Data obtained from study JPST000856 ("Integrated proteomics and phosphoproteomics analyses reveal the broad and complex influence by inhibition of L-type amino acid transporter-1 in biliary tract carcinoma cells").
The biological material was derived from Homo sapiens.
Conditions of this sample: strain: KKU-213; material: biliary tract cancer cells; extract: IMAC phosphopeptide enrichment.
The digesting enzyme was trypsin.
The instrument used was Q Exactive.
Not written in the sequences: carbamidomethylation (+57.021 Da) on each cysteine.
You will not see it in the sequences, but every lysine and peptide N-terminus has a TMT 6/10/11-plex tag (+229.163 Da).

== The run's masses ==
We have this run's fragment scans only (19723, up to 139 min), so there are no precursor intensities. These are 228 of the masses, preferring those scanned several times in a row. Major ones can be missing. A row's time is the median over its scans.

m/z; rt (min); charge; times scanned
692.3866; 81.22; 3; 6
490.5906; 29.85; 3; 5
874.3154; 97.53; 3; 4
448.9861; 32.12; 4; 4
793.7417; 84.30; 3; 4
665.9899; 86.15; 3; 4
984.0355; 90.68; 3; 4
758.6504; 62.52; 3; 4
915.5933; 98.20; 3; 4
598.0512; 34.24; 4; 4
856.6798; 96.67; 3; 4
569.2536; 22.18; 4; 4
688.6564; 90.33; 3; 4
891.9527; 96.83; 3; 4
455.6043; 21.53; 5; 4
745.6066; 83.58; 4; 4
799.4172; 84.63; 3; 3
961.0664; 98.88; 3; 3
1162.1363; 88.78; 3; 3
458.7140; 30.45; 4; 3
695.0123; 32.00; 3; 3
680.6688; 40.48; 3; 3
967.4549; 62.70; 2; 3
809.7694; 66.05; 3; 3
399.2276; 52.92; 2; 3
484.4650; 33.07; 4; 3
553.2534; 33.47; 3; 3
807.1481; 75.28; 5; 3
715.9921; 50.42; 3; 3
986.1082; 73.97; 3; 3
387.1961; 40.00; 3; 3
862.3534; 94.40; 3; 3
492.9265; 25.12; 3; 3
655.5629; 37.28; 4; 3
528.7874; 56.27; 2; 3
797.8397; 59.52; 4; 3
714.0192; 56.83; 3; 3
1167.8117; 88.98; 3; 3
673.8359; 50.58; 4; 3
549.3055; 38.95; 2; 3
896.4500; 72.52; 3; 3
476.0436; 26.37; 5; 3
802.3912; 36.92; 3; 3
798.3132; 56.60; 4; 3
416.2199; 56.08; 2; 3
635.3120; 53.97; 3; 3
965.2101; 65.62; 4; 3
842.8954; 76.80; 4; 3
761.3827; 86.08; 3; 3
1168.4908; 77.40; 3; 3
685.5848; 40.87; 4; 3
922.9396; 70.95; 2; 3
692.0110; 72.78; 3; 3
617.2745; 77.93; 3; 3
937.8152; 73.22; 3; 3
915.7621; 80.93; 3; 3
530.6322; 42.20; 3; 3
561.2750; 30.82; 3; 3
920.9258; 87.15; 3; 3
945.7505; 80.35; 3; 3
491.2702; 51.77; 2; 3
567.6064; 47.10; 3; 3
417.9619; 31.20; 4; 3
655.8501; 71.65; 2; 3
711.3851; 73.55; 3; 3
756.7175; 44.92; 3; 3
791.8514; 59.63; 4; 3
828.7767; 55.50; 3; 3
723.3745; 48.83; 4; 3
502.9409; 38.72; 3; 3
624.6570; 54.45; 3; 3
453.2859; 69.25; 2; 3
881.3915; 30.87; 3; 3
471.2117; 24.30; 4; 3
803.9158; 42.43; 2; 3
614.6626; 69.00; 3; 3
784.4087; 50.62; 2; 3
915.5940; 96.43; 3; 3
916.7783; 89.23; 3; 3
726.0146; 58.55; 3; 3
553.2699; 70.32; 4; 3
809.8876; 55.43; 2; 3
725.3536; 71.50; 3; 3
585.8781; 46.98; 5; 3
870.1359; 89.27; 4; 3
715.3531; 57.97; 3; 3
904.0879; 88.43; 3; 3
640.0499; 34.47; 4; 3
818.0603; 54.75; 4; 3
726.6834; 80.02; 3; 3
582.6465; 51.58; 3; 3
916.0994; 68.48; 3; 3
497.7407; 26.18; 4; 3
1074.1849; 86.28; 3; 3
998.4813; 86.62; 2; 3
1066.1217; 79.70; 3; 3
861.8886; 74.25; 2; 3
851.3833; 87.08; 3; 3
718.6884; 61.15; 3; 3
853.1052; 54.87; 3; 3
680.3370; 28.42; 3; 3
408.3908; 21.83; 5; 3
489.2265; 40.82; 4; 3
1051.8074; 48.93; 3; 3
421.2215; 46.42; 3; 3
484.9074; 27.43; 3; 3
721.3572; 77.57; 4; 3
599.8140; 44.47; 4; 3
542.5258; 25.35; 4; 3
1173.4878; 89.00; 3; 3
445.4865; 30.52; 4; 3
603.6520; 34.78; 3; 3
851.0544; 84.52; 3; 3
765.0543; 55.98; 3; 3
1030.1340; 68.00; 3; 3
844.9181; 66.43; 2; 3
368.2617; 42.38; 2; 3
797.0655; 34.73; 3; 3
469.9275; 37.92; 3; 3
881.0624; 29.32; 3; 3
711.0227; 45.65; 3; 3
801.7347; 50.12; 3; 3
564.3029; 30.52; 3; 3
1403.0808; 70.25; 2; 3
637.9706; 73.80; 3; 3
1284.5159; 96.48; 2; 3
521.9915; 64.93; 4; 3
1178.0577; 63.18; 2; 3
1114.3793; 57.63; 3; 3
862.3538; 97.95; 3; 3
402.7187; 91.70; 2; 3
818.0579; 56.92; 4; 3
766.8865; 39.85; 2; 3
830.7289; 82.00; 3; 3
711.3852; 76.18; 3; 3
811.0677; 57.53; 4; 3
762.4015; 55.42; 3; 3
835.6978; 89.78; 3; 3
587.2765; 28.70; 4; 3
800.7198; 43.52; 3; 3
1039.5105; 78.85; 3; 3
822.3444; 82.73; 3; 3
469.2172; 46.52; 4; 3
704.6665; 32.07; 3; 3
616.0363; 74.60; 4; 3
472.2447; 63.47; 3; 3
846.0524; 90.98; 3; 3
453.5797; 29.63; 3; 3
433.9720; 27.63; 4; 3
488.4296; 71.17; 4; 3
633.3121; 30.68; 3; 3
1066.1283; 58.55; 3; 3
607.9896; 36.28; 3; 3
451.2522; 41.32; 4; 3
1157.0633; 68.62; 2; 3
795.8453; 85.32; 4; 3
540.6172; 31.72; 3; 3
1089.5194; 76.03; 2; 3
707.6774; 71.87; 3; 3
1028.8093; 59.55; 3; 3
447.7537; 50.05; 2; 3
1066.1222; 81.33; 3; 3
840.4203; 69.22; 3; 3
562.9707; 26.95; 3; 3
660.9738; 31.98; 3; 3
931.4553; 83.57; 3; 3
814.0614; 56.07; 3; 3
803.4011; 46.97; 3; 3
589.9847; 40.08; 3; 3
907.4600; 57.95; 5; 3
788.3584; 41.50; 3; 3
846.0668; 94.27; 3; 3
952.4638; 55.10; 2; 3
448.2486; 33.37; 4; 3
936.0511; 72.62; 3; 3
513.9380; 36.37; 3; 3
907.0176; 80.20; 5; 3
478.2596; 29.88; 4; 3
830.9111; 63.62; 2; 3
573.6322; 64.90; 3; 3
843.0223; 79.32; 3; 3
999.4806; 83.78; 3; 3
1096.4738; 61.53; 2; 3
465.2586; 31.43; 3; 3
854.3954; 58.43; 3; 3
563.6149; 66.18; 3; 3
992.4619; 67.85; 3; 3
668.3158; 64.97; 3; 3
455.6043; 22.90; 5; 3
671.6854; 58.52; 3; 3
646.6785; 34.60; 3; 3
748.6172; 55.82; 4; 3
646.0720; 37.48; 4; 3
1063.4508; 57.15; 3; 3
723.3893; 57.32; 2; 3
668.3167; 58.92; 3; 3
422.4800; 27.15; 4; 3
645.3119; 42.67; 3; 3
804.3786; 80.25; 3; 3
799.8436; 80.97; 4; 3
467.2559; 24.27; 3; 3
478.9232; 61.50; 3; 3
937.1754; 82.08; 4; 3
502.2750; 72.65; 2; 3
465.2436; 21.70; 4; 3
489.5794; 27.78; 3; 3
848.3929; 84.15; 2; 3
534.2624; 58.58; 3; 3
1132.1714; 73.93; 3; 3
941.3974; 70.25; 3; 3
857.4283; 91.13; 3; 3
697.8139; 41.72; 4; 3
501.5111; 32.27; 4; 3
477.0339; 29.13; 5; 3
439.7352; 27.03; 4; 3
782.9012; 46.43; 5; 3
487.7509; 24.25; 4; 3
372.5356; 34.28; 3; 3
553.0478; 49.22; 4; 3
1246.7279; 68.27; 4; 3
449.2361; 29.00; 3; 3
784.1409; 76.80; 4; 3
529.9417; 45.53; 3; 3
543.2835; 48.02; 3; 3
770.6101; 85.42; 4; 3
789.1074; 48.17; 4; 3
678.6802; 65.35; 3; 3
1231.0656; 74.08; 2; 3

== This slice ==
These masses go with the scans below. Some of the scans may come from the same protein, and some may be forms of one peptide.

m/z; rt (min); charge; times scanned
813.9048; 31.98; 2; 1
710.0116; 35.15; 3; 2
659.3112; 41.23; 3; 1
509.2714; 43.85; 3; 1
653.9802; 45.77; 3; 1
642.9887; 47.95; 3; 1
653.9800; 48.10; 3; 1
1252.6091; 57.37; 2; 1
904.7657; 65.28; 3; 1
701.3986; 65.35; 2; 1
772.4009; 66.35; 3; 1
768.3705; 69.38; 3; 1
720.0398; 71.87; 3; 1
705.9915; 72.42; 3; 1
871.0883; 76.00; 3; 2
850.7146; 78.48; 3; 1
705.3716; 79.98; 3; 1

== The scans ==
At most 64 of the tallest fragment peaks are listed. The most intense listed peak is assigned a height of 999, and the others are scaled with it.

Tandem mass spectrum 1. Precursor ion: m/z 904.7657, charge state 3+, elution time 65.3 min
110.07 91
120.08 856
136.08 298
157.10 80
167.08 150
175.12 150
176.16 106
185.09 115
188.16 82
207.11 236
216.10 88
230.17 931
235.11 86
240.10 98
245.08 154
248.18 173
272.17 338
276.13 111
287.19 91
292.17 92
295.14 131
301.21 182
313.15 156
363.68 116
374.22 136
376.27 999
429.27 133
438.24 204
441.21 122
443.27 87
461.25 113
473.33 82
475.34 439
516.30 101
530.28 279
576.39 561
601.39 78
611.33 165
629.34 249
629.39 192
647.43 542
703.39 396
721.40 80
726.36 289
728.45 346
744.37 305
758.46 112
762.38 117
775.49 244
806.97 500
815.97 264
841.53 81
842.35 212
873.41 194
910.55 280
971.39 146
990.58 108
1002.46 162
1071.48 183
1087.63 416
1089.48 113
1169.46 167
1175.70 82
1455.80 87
What each peak is: 120.08 = imm. F, 136.08 = imm. Y, 157.10 = int. PS-CO, 167.08 = int. PS-H2O, 185.09 = int. PS, 207.11 = int. SF-CO, 216.10 = int. SQ, 230.17 = whole tag, 235.11 = int. SF, 245.08 = int. DE, 276.13 = int. FQ, 287.19 = b1, 295.14 = int. PSQ-H2O, 313.15 = int. PSQ, 374.22 = b2, 376.27 = y1, 441.21 = int. PSQQ, 443.27 = y6-H2O++, 461.25 = b3, 475.34 = y2, 530.28 = b4-H3PO4, 576.39 = y3, 647.43 = y4, 744.37 = b6-H3PO4, 758.46 = y5-NH3, 775.49 = y5, 842.35 = b6, 873.41 = b7-H3PO4, 971.39 = b7, 990.58 = y7, 1002.46 = b8-H3PO4, 1087.63 = y8, 1089.48 = b9-H3PO4, 1169.46 = b9-H2O
Peptide: GSSS[Phospho]VDEESFQYPSQQATVK
How sure: 95%

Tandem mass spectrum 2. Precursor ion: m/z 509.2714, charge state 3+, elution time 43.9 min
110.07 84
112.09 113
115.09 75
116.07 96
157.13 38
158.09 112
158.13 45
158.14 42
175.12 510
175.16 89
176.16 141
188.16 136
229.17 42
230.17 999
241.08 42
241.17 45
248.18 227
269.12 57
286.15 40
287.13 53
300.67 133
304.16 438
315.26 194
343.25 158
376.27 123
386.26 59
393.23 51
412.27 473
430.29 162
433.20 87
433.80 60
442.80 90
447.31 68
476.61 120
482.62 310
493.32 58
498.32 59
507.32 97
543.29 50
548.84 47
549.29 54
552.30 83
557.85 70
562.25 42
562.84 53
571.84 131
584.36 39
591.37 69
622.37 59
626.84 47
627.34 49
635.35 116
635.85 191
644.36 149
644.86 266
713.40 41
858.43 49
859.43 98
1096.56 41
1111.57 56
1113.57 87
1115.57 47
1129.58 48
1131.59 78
What each peak is: 112.09 = imm. R-NH3, 158.09 = y1-NH3, 175.12 = y1, 230.17 = whole tag, 286.15 = y2-H2O, 287.13 = y2-NH3, 304.16 = y2, 315.26 = a1, 343.25 = b1, 412.27 = b2-H3PO4, 433.20 = y3, 433.80 = b4-H3PO4++, 476.61 = precursor-H3PO4+++, 498.32 = b5-H3PO4++, 543.29 = y7-H3PO4++, 562.25 = y4, 562.84 = b6-H3PO4++, 584.36 = int. PKE, 713.40 = int. PKEE
Peptide: IS[Phospho]PKEEER
How sure: 99%

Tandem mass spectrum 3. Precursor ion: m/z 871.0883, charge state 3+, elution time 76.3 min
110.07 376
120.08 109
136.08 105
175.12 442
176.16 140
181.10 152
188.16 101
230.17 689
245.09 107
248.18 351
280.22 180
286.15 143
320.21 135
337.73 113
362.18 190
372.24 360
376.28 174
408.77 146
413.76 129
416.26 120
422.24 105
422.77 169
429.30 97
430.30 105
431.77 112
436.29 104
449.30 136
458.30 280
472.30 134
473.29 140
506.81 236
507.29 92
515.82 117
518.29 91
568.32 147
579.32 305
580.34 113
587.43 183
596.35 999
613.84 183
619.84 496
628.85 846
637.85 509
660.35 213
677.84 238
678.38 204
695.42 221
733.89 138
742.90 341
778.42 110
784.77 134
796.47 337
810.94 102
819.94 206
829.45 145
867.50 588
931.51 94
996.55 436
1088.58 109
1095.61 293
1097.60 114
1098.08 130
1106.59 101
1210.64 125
What each peak is: 175.12 = y1, 230.17 = whole tag, 286.15 = y2-NH3, 337.73 = b2++, 372.24 = b3-H3PO4++, 416.26 = y3, 422.77 = b4-H3PO4++, 472.30 = b5-H3PO4++, 515.82 = b6-H3PO4++, 580.34 = b7-H3PO4++, 587.43 = b1, 596.35 = y5-CH4SO, 637.85 = b8-H3PO4++, 660.35 = y5, 677.84 = b8-H2O++, 695.42 = y6-CH4SO
Peptide: KSS[Phospho]TVSEDVEAT[Phospho]VPM[Oxidation]LQR
How sure: 75%
Alternative assignments: KSS[Phospho]TVS[Phospho]EDVEATVPM[Oxidation]LQR, probability 15%; KSST[Phospho]VSEDVEAT[Phospho]VPM[Oxidation]LQR, probability 5%
Same sequence; the site is what is uncertain.

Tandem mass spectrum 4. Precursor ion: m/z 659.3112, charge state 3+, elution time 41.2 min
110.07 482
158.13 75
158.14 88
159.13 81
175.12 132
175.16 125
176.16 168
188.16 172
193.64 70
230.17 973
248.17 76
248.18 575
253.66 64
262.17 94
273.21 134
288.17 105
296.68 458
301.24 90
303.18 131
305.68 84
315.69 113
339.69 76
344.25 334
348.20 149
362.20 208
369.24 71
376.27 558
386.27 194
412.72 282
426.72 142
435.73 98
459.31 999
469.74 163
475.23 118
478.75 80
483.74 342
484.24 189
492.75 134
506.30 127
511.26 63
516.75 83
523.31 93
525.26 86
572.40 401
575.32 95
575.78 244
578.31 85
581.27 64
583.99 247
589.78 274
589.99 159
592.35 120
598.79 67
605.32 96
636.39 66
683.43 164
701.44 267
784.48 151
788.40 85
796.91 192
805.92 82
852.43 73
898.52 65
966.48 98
What each peak is: 110.07 = imm. H, 193.64 = b1++, 230.17 = whole tag, 253.66 = b2-NH3++, 262.17 = b2++, 296.68 = b3-H3PO4++, 362.20 = b4-H3PO4++, 376.27 = y1, 386.27 = b1, 426.72 = b5-H3PO4++, 459.31 = y2-CH4SO, 483.74 = b6-H3PO4++, 506.30 = b2-NH3, 523.31 = y2, 572.40 = y3-CH4SO, 592.35 = b3-H3PO4, 636.39 = y3, 701.44 = y4-CH4SO, 852.43 = b5-H3PO4, 966.48 = b6-H3PO4
Peptide: RHS[Phospho]MENM[Oxidation]ELM[Oxidation]K
How sure: 99%

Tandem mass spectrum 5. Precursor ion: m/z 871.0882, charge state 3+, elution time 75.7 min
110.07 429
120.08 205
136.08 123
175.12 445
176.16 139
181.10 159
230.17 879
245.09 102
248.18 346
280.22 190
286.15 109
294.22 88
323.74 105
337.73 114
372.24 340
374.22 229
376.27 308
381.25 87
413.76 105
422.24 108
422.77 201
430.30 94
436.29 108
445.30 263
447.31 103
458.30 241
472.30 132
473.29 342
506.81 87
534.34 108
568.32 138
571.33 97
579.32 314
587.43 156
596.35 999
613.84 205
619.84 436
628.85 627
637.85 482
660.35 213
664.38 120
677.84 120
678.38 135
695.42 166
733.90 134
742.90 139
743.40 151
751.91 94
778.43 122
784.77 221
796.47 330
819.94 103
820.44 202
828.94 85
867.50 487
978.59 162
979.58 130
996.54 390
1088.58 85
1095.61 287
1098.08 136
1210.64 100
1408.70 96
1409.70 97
What each peak is: 175.12 = y1, 230.17 = whole tag, 286.15 = y2-NH3, 294.22 = b1++, 337.73 = b2++, 372.24 = b3-H3PO4++, 422.77 = b4-H3PO4++, 472.30 = b5-H3PO4++, 587.43 = b1, 596.35 = y5-CH4SO, 637.85 = b8-H3PO4++, 660.35 = y5, 677.84 = b8-H2O++, 695.42 = y6-CH4SO, 751.91 = b10-H3PO4++
Peptide: KSS[Phospho]TVSEDVEAT[Phospho]VPM[Oxidation]LQR
How sure: 50%
Alternative assignments: KSST[Phospho]VSEDVEAT[Phospho]VPM[Oxidation]LQR, probability 40%
Same sequence; the site is what is uncertain.

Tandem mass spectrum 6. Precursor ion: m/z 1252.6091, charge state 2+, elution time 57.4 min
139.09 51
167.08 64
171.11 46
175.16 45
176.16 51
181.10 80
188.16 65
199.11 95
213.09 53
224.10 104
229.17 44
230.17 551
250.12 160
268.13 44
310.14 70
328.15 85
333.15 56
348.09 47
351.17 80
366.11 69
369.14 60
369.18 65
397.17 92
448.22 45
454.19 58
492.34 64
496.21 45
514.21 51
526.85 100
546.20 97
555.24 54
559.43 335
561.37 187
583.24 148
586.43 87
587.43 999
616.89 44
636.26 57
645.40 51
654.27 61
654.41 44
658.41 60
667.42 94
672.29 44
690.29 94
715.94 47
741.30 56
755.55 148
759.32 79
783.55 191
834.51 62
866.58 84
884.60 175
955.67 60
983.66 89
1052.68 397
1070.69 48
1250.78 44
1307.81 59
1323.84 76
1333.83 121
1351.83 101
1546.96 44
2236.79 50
What each peak is: 171.11 = int. PT-CO, 181.10 = int. PT-H2O, 199.11 = int. PT, 230.17 = whole tag, 310.14 = int. PTE-H2O, 328.15 = int. PTE, 348.09 = int. S[Phospho]PT-H2O, 366.11 = int. S[Phospho]PT, 514.21 = int. PTEGE, 559.43 = a1, 587.43 = b1, 672.29 = y7-H2O, 690.29 = y7, 755.55 = a3, 759.32 = y8-H3PO4, 783.55 = b3, 866.58 = b4-H2O, 884.60 = b4, 955.67 = a5, 983.66 = b5, 1052.68 = b6-H3PO4, 1250.78 = b8-H3PO4, 1351.83 = b9-H3PO4
Peptide: KPVTVS[Phospho]PTTPTS[Phospho]PTEGEAS
How sure: 45%
Alternative assignments: KPVTVSPTT[Phospho]PTS[Phospho]PTEGEAS, probability 25%; KPVTVSPT[Phospho]TPTS[Phospho]PTEGEAS, probability 10%; something unlisted, probability 20%
Same sequence; the site is what is uncertain.

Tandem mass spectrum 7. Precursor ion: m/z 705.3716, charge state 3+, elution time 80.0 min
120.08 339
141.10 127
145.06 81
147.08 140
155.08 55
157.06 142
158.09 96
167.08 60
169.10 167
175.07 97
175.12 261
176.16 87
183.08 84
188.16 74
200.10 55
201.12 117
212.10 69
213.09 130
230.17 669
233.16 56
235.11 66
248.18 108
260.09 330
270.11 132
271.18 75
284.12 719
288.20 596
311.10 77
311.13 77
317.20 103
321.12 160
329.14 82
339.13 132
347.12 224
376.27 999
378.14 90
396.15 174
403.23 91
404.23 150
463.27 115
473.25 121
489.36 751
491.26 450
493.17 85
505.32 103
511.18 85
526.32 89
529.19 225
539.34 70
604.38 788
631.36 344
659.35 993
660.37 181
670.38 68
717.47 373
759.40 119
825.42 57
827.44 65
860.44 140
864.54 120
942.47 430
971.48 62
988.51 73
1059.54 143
What each peak is: 158.09 = y1-NH3, 175.12 = y1, 230.17 = whole tag, 271.18 = y2-NH3, 284.12 = int. PAD, 288.20 = y2, 317.20 = b1, 403.23 = y3, 404.23 = b2, 463.27 = a3, 473.25 = b3-H2O, 491.26 = b3, 631.36 = a5, 659.35 = b5, 759.40 = y6, 827.44 = b7, 860.44 = y7, 942.47 = b8, 971.48 = y8-NH3, 988.51 = y8, 1059.54 = y9
Peptide: SSSPAPADIAQTVQEDLR
How sure: 99%

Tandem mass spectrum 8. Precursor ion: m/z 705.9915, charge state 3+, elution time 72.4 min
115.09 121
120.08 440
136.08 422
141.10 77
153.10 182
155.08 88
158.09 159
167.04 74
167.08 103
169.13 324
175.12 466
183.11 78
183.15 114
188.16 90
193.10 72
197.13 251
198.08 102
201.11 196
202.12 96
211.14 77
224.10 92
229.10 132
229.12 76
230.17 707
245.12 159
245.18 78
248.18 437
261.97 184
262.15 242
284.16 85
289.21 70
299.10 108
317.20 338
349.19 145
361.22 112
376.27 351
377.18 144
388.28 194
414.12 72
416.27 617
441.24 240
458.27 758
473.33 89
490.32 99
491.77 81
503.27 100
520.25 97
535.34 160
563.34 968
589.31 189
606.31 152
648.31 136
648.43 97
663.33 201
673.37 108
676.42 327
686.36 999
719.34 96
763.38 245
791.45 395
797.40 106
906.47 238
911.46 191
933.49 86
What each peak is: 120.08 = imm. F, 158.09 = y1-NH3, 169.13 = int. PV-CO, 175.12 = y1, 197.13 = int. PV, 201.11 = int. PM-CO, 229.10 = int. PM, 229.12 = int. LD, 230.17 = whole tag, 245.12 = y2-NH3, 262.15 = y2, 284.16 = int. PVS, 289.21 = a1, 317.20 = b1, 361.22 = y3, 388.28 = a2, 416.27 = b2, 441.24 = y4-NH3, 458.27 = y4, 535.34 = a3, 563.34 = b3, 589.31 = y5, 648.43 = a4, 676.42 = b4, 686.36 = y6, 791.45 = b5, 797.40 = y7-NH3, 906.47 = b6
Peptide: SVFLDDDS[Phospho]NQPMPVSR
How sure: 99%

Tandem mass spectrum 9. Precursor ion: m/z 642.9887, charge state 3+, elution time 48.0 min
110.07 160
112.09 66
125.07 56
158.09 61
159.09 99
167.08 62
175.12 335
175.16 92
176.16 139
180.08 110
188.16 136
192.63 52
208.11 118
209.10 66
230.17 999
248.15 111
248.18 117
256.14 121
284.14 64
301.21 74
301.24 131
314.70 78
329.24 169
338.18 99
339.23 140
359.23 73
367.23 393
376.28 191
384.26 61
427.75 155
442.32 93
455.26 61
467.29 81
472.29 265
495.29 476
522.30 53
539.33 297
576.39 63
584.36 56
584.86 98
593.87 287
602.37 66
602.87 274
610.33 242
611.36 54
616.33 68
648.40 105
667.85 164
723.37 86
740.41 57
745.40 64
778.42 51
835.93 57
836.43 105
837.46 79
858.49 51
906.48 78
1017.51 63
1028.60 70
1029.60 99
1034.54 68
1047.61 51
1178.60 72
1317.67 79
What each peak is: 110.07 = imm. H, 112.09 = imm. R-NH3, 158.09 = y1-NH3, 159.09 = imm. W, 175.12 = y1, 230.17 = whole tag, 248.15 = b2++, 314.70 = y5++, 339.23 = a1, 367.23 = b1, 427.75 = y7++, 455.26 = y4-NH3, 467.29 = a2, 472.29 = y4, 495.29 = b2, 610.33 = precursor-H3PO4+++, 611.36 = y5-NH3, 667.85 = y11-H3PO4++, 740.41 = y6-NH3, 778.42 = b4, 837.46 = y7-NH3, 906.48 = b5
Peptide: HQPWQS[Phospho]PERPLSR
How sure: 99%

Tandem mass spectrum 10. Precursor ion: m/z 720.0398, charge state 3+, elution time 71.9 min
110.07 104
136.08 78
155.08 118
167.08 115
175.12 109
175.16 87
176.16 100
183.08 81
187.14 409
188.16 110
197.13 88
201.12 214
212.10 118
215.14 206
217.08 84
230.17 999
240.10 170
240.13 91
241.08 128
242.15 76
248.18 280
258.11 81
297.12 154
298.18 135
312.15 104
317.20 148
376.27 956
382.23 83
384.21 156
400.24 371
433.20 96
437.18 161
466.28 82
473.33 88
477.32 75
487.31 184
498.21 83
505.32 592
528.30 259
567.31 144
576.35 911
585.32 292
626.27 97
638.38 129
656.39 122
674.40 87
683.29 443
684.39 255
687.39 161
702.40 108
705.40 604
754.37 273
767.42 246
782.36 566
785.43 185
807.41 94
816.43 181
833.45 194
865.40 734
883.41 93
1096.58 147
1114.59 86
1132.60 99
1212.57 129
What each peak is: 187.14 = int. TL-CO, 197.13 = int. TL-H2O, 201.12 = int. VT, 215.14 = int. TL, 217.08 = int. TD, 230.17 = whole tag, 240.10 = int. QE-H2O, 242.15 = int. LQ, 258.11 = int. QE, 317.20 = b1, 376.27 = y1, 400.24 = b2-H3PO4, 487.31 = y2-H2O, 498.21 = b2, 505.32 = y2, 528.30 = b3-H3PO4, 576.35 = y3, 585.32 = b4-H3PO4, 626.27 = b3, 683.29 = b4, 684.39 = b5-H3PO4, 687.39 = y4-H2O, 705.40 = y4, 754.37 = a5, 782.36 = b5, 785.43 = b6-H3PO4, 816.43 = y5-NH3, 833.45 = y5, 865.40 = b6-H2O, 883.41 = b6, 1114.59 = b9-H3PO4, 1212.57 = b9
Peptide: ST[Phospho]QGVTLTDLQEAEK
How sure: 98%

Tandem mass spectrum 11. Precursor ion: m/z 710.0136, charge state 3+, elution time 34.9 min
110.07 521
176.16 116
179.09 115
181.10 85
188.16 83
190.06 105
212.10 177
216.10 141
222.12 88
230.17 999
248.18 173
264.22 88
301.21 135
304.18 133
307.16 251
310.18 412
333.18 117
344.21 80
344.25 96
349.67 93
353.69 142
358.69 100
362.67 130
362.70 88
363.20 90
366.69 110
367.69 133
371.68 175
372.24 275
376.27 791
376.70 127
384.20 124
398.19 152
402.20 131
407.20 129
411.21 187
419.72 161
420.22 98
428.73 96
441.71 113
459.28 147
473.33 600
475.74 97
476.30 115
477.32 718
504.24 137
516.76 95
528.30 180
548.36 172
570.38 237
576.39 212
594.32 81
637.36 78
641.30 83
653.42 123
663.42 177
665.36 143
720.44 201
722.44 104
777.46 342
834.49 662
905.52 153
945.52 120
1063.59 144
What each peak is: 110.07 = imm. H, 230.17 = whole tag, 344.21 = b1, 362.67 = b4-H3PO4++, 376.27 = y1, 398.19 = b5-H3PO4++, 441.71 = b6-H3PO4++, 473.33 = y2, 504.24 = b2, 570.38 = y3, 641.30 = b3, 653.42 = y4-H2O
Peptide: NCHT[Phospho]ASTTTSSTPPK
How sure: 50%
Alternative assignments: NCHTASTTTSST[Phospho]PPK, probability 20%; NCHTAS[Phospho]TTTSSTPPK, probability 10%; something unlisted, probability 20%
Same sequence; the site is what is uncertain.

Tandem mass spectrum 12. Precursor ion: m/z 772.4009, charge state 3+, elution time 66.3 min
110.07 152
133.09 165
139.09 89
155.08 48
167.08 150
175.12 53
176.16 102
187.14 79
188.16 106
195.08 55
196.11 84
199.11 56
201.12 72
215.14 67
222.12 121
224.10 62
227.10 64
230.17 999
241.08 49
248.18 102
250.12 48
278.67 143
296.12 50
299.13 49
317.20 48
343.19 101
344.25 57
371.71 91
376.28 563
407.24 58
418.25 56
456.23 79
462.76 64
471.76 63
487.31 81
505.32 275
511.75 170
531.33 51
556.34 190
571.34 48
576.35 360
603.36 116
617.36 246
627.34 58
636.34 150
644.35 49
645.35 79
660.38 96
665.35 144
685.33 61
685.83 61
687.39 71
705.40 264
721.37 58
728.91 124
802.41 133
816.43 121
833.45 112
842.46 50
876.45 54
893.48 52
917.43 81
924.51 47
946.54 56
Relative to scan 10, the neutral mass is about 157.08 Da heavier. The peaks in common include that scan's y1, y2, y3, y4 and y5.
What each peak is: 230.17 = whole tag, 278.67 = b3-H2O++, 343.19 = b4-H2O++, 371.71 = b5-H2O++, 376.28 = y1, 471.76 = b7-H3PO4++, 487.31 = y2-H2O, 505.32 = y2, 511.75 = b7-H2O++, 556.34 = b3-H2O, 576.35 = y3, 636.34 = b10-H3PO4++, 685.33 = b10++, 685.83 = b10++ isotope, 687.39 = y4-H2O, 705.40 = y4, 816.43 = y5-NH3, 833.45 = y5, 842.46 = b6-NH3, 946.54 = y6
Peptide: RSTQ[Deamidated]GVT[Phospho]LTDLQEAEK
How sure: 90%

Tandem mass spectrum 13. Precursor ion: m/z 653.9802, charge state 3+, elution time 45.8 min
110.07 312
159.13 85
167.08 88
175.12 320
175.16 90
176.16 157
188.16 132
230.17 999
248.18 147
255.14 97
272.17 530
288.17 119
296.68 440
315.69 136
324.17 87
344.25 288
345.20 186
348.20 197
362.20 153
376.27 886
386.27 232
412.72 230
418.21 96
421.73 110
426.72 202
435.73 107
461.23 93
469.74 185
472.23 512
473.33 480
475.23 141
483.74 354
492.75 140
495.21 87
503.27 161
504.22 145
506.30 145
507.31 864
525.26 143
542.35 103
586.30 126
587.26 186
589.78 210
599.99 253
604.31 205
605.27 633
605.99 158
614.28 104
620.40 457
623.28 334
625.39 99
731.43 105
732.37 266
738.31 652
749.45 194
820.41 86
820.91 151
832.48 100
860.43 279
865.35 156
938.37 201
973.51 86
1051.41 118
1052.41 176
Relative to scan 4, this peptide measures about 15.99 Da lighter. Shared peaks include scan 4's b1 and y1. Moved by the same mass: scan 4's y2 to 507.31, y3 to 620.40.
What each peak is: 110.07 = imm. H, 230.17 = whole tag, 296.68 = b3-H3PO4++, 362.20 = b4-H3PO4++, 376.27 = y1, 386.27 = b1, 426.72 = b5-H3PO4++, 483.74 = b6-H3PO4++, 506.30 = b2-NH3, 507.31 = y2, 620.40 = y3, 731.43 = y4-H2O, 749.45 = y4, 832.48 = y5-CH4SO
Peptide: RHS[Phospho]MENM[Oxidation]ELMK
How sure: 99%

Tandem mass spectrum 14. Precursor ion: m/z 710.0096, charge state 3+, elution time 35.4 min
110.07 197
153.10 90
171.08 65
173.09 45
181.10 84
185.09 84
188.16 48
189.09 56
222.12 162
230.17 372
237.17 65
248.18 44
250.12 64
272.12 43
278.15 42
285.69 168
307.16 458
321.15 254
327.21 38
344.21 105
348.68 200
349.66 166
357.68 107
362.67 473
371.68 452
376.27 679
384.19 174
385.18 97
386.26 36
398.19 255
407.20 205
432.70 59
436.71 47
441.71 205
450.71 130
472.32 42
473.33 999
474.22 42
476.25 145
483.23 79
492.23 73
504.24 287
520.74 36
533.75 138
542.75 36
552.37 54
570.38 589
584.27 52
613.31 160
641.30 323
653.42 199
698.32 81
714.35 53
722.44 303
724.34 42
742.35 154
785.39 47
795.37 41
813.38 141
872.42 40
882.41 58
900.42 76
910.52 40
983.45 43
What each peak is: 110.07 = imm. H, 171.08 = int. ST-H2O, 173.09 = int. TA, 189.09 = int. ST, 230.17 = whole tag, 237.17 = y2++, 285.69 = y3++, 321.15 = b3++, 327.21 = y4-H3PO4++, 344.21 = b1, 362.67 = b4-H2O++, 371.68 = b4++, 376.27 = y1, 398.19 = b5-H2O++, 407.20 = b5++, 441.71 = b6-H2O++, 450.71 = b6++, 473.33 = y2, 476.25 = a2, 492.23 = b7-H2O++, 504.24 = b2, 542.75 = b8-H2O++, 552.37 = y3-H2O, 570.38 = y3, 613.31 = a3, 641.30 = b3, 653.42 = y4-H3PO4, 714.35 = a4, 724.34 = b4-H2O, 742.35 = b4, 785.39 = a5, 795.37 = b5-H2O, 813.38 = b5, 872.42 = a6, 882.41 = b6-H2O, 900.42 = b6, 983.45 = b7-H2O
Peptide: NCHTASTTTSST[Phospho]PPK
How sure: 80%
Alternative assignments: NCHTAST[Phospho]TTSSTPPK, probability 15%
Same sequence; the site is what is uncertain.

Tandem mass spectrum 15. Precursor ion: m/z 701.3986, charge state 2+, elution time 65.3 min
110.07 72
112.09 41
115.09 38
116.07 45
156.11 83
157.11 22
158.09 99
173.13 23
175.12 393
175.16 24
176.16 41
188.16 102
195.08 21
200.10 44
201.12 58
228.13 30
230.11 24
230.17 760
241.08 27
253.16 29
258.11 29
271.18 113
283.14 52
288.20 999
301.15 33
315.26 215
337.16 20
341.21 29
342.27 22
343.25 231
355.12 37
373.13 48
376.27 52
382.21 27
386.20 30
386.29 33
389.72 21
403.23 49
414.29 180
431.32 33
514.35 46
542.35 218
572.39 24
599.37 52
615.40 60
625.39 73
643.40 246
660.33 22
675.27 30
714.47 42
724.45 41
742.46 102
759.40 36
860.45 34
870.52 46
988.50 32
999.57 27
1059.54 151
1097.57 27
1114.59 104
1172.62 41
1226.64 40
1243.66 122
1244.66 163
Relative to scan 7, this peptide measures about 712.31 Da lighter. Recurring here: that scan's y1, y2, y3, y6, y7, y8 and y9.
What each peak is: 112.09 = imm. R-NH3, 157.11 = y1-H2O, 158.09 = y1-NH3, 173.13 = int. TV-CO, 175.12 = y1, 200.10 = int. AQ, 201.12 = int. TV, 228.13 = int. VQ, 230.11 = int. QT, 230.17 = whole tag, 258.11 = int. QE, 271.18 = y2-NH3, 283.14 = int. AQT-H2O, 288.20 = y2, 301.15 = int. AQT, 315.26 = a1, 343.25 = b1, 355.12 = int. QED-H2O, 373.13 = int. QED, 386.20 = y3-NH3, 386.29 = a2, 403.23 = y3, 414.29 = b2, 514.35 = a3, 542.35 = b3, 615.40 = a4, 625.39 = b4-H2O, 643.40 = b4, 660.33 = y5, 714.47 = a5, 724.45 = b5-H2O, 742.46 = b5, 759.40 = y6, 860.45 = y7, 870.52 = b6, 988.50 = y8, 999.57 = b7, 1059.54 = y9, 1097.57 = b8-NH3, 1114.59 = b8
Peptide: IAQTVQEDLR
How sure: 99%

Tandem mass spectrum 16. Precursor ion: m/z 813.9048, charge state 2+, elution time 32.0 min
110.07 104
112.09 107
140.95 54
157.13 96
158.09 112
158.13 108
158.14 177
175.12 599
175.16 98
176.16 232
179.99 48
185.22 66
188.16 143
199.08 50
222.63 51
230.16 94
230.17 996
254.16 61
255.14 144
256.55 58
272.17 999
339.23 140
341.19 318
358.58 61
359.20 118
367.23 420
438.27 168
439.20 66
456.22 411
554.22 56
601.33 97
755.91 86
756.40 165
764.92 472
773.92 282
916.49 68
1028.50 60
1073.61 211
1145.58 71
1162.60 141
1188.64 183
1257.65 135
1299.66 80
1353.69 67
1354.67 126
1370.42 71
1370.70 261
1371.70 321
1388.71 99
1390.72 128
What each peak is: 110.07 = imm. H, 112.09 = imm. R-NH3, 158.09 = y1-NH3, 175.12 = y1, 230.17 = whole tag, 254.16 = y2-H2O, 255.14 = y2-NH3, 272.17 = y2, 339.23 = a1, 341.19 = y3-H3PO4, 367.23 = b1, 438.27 = b2, 456.22 = y4-H3PO4, 601.33 = b3, 764.92 = precursor-H3PO4++, 1073.61 = b5, 1162.60 = y8-H3PO4, 1188.64 = b6, 1257.65 = b7-H3PO4
Peptide: HAYKDDS[Phospho]PR
How sure: 99%

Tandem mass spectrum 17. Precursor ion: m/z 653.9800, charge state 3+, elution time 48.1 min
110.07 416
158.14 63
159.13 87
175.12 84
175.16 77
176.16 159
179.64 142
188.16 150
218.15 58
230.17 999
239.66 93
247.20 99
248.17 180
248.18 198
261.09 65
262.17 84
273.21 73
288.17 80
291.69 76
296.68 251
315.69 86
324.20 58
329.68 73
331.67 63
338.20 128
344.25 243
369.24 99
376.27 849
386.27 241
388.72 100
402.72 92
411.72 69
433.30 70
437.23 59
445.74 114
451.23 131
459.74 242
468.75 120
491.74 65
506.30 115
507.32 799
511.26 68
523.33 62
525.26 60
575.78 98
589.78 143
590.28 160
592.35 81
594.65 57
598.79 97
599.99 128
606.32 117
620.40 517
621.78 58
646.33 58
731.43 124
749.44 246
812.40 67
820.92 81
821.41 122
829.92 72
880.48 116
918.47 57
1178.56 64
Same precursor as scan 13, but 2 min later. A modification may sit on another residue here, which would move the fragments between the two sites. Shared peaks include that scan's b1, y1, y2, y3 and y4.
What each peak is: 110.07 = imm. H, 230.17 = whole tag, 261.09 = int. ME, 262.17 = b2++, 296.68 = b3-H3PO4++, 376.27 = y1, 386.27 = b1, 491.74 = b6-H3PO4++, 506.30 = b2-NH3, 507.32 = y2, 523.33 = b2, 592.35 = b3-H3PO4, 620.40 = y3, 621.78 = b8-H3PO4++, 731.43 = y4-H2O, 749.44 = y4, 880.48 = y5
Peptide: RHS[Phospho]M[Oxidation]ENMELMK
How sure: 98%

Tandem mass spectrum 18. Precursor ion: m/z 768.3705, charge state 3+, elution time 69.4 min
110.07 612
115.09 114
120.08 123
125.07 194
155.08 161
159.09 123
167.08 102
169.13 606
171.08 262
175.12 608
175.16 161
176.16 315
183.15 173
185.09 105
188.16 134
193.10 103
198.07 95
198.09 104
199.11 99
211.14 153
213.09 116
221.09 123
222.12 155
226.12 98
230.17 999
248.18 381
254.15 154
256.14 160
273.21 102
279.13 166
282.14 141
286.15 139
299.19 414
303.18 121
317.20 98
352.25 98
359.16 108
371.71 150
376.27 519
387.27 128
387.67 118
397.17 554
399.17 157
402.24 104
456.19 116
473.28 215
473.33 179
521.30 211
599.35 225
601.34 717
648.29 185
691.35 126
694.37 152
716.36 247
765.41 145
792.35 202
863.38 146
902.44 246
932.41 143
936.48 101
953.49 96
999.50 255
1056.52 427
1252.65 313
What each peak is: 159.09 = imm. W, 175.12 = y1, 230.17 = whole tag, 254.15 = int. PVG, 286.15 = y2-NH3, 303.18 = y2, 397.17 = b1, 399.17 = int. PWD, 402.24 = y3, 456.19 = int. GPWD, 473.28 = y4, 601.34 = y5, 648.29 = b4, 694.37 = b6-H3PO4, 716.36 = y6, 765.41 = b7-H3PO4, 792.35 = b6, 863.38 = b7, 902.44 = y7, 932.41 = b8-H2O, 953.49 = b9-H3PO4, 999.50 = y8, 1056.52 = y9, 1252.65 = y11
Peptide: S[Phospho]PPGSGASTPVGPWDQAVQR
How sure: 95%

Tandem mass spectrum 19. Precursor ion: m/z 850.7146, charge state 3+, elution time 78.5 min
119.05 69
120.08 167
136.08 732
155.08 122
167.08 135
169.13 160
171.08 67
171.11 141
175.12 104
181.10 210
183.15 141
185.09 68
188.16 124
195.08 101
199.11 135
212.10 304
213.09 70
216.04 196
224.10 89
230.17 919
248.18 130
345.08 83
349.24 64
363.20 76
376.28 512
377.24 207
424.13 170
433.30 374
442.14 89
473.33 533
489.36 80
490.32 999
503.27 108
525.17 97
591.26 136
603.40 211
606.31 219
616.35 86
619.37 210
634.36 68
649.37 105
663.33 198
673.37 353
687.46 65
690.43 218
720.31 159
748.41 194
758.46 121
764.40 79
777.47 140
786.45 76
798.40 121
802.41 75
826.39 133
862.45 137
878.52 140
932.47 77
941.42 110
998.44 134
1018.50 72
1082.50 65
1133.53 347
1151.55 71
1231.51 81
What each peak is: 120.08 = imm. F, 136.08 = imm. Y, 171.11 = int. LG, 181.10 = int. PT-H2O, 185.09 = int. DP-CO, 199.11 = int. PT, 213.09 = int. DP, 216.04 = imm. Y(ph), 230.17 = whole tag, 345.08 = int. TY[Phospho], 349.24 = a1, 376.28 = y1, 377.24 = b1, 424.13 = int. PTY[Phospho]-H2O, 433.30 = y2, 442.14 = int. PTY[Phospho], 490.32 = b2, 603.40 = y4, 619.37 = b3, 690.43 = y5, 748.41 = b4, 777.47 = y6, 862.45 = b5, 878.52 = y7, 1018.50 = b7-H3PO4, 1133.53 = b8-H3PO4, 1231.51 = b8
Peptide: FLEENS[Phospho]SDPTY[Phospho]TSSLGGK
How sure: 25%
Alternative assignments: FLEENSS[Phospho]DPTY[Phospho]TSSLGGK, probability 20%; FLEENSS[Phospho]DPT[Phospho]YTSSLGGK, probability 20%; FLEENS[Phospho]SDPT[Phospho]YTSSLGGK, probability 15%; something unlisted, probability 20%
Same sequence; the site is what is uncertain.

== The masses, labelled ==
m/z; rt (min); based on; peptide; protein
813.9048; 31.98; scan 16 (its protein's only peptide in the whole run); HAYKDDS[Phospho]PR; AKAP17A (rests on one peptide)
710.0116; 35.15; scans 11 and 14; NCHTASTTTSST[Phospho]PPK (site uncertain); GPSM2
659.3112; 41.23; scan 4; RHS[Phospho]MENM[Oxidation]ELM[Oxidation]K; GPSM2
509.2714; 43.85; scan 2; IS[Phospho]PKEEER; PPP1R12A
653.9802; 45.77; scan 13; RHS[Phospho]MENM[Oxidation]ELMK; GPSM2
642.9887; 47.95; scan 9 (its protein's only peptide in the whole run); HQPWQS[Phospho]PERPLSR; ELAC2 (rests on one peptide)
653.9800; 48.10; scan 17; RHS[Phospho]M[Oxidation]ENMELMK; GPSM2
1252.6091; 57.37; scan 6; KPVTVS[Phospho]PTTPTS[Phospho]PTEGEAS (only a guess); DYNC1LI1, if the peptide is right
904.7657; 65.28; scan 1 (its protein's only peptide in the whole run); GSSS[Phospho]VDEESFQYPSQQATVK; HMGXB4 (rests on one peptide)
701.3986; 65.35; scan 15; IAQTVQEDLR; G3BP1
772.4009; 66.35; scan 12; RSTQ[Deamidated]GVT[Phospho]LTDLQEAEK; PPP1R12A
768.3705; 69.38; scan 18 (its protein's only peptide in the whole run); S[Phospho]PPGSGASTPVGPWDQAVQR; SSH3 (rests on one peptide)
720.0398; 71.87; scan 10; ST[Phospho]QGVTLTDLQEAEK; PPP1R12A
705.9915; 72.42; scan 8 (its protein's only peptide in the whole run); SVFLDDDS[Phospho]NQPMPVSR; C1orf174 (rests on one peptide)
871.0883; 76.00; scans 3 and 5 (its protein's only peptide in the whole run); KSS[Phospho]TVSEDVEAT[Phospho]VPM[Oxidation]LQR (site uncertain); LRRC8A (rests on one peptide)
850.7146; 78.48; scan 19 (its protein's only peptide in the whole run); FLEENS[Phospho]SDPTY[Phospho]TSSLGGK (only a guess); EPHB4, if the peptide is right (rests on one peptide)
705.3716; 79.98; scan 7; SSSPAPADIAQTVQEDLR; G3BP1

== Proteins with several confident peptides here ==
- Scans 2, 10 and 12: 3 peptides of Protein phosphatase 1 regulatory subunit 12A (PPP1R12A, O14974). These scans cover residues 421-428 and 694-709 of its 1030 residues.
- Scans 4, 11, 13, 14 and 17: 2 peptides of G-protein-signaling modulator 2 (GPSM2, P81274). These scans cover residues 406-416 and 515-529 of its 684 residues.
- Scans 7 and 15: 2 peptides of Ras GTPase-activating protein-binding protein 1 (G3BP1, Q13283). These scans cover residues 230-247 of its 466 residues.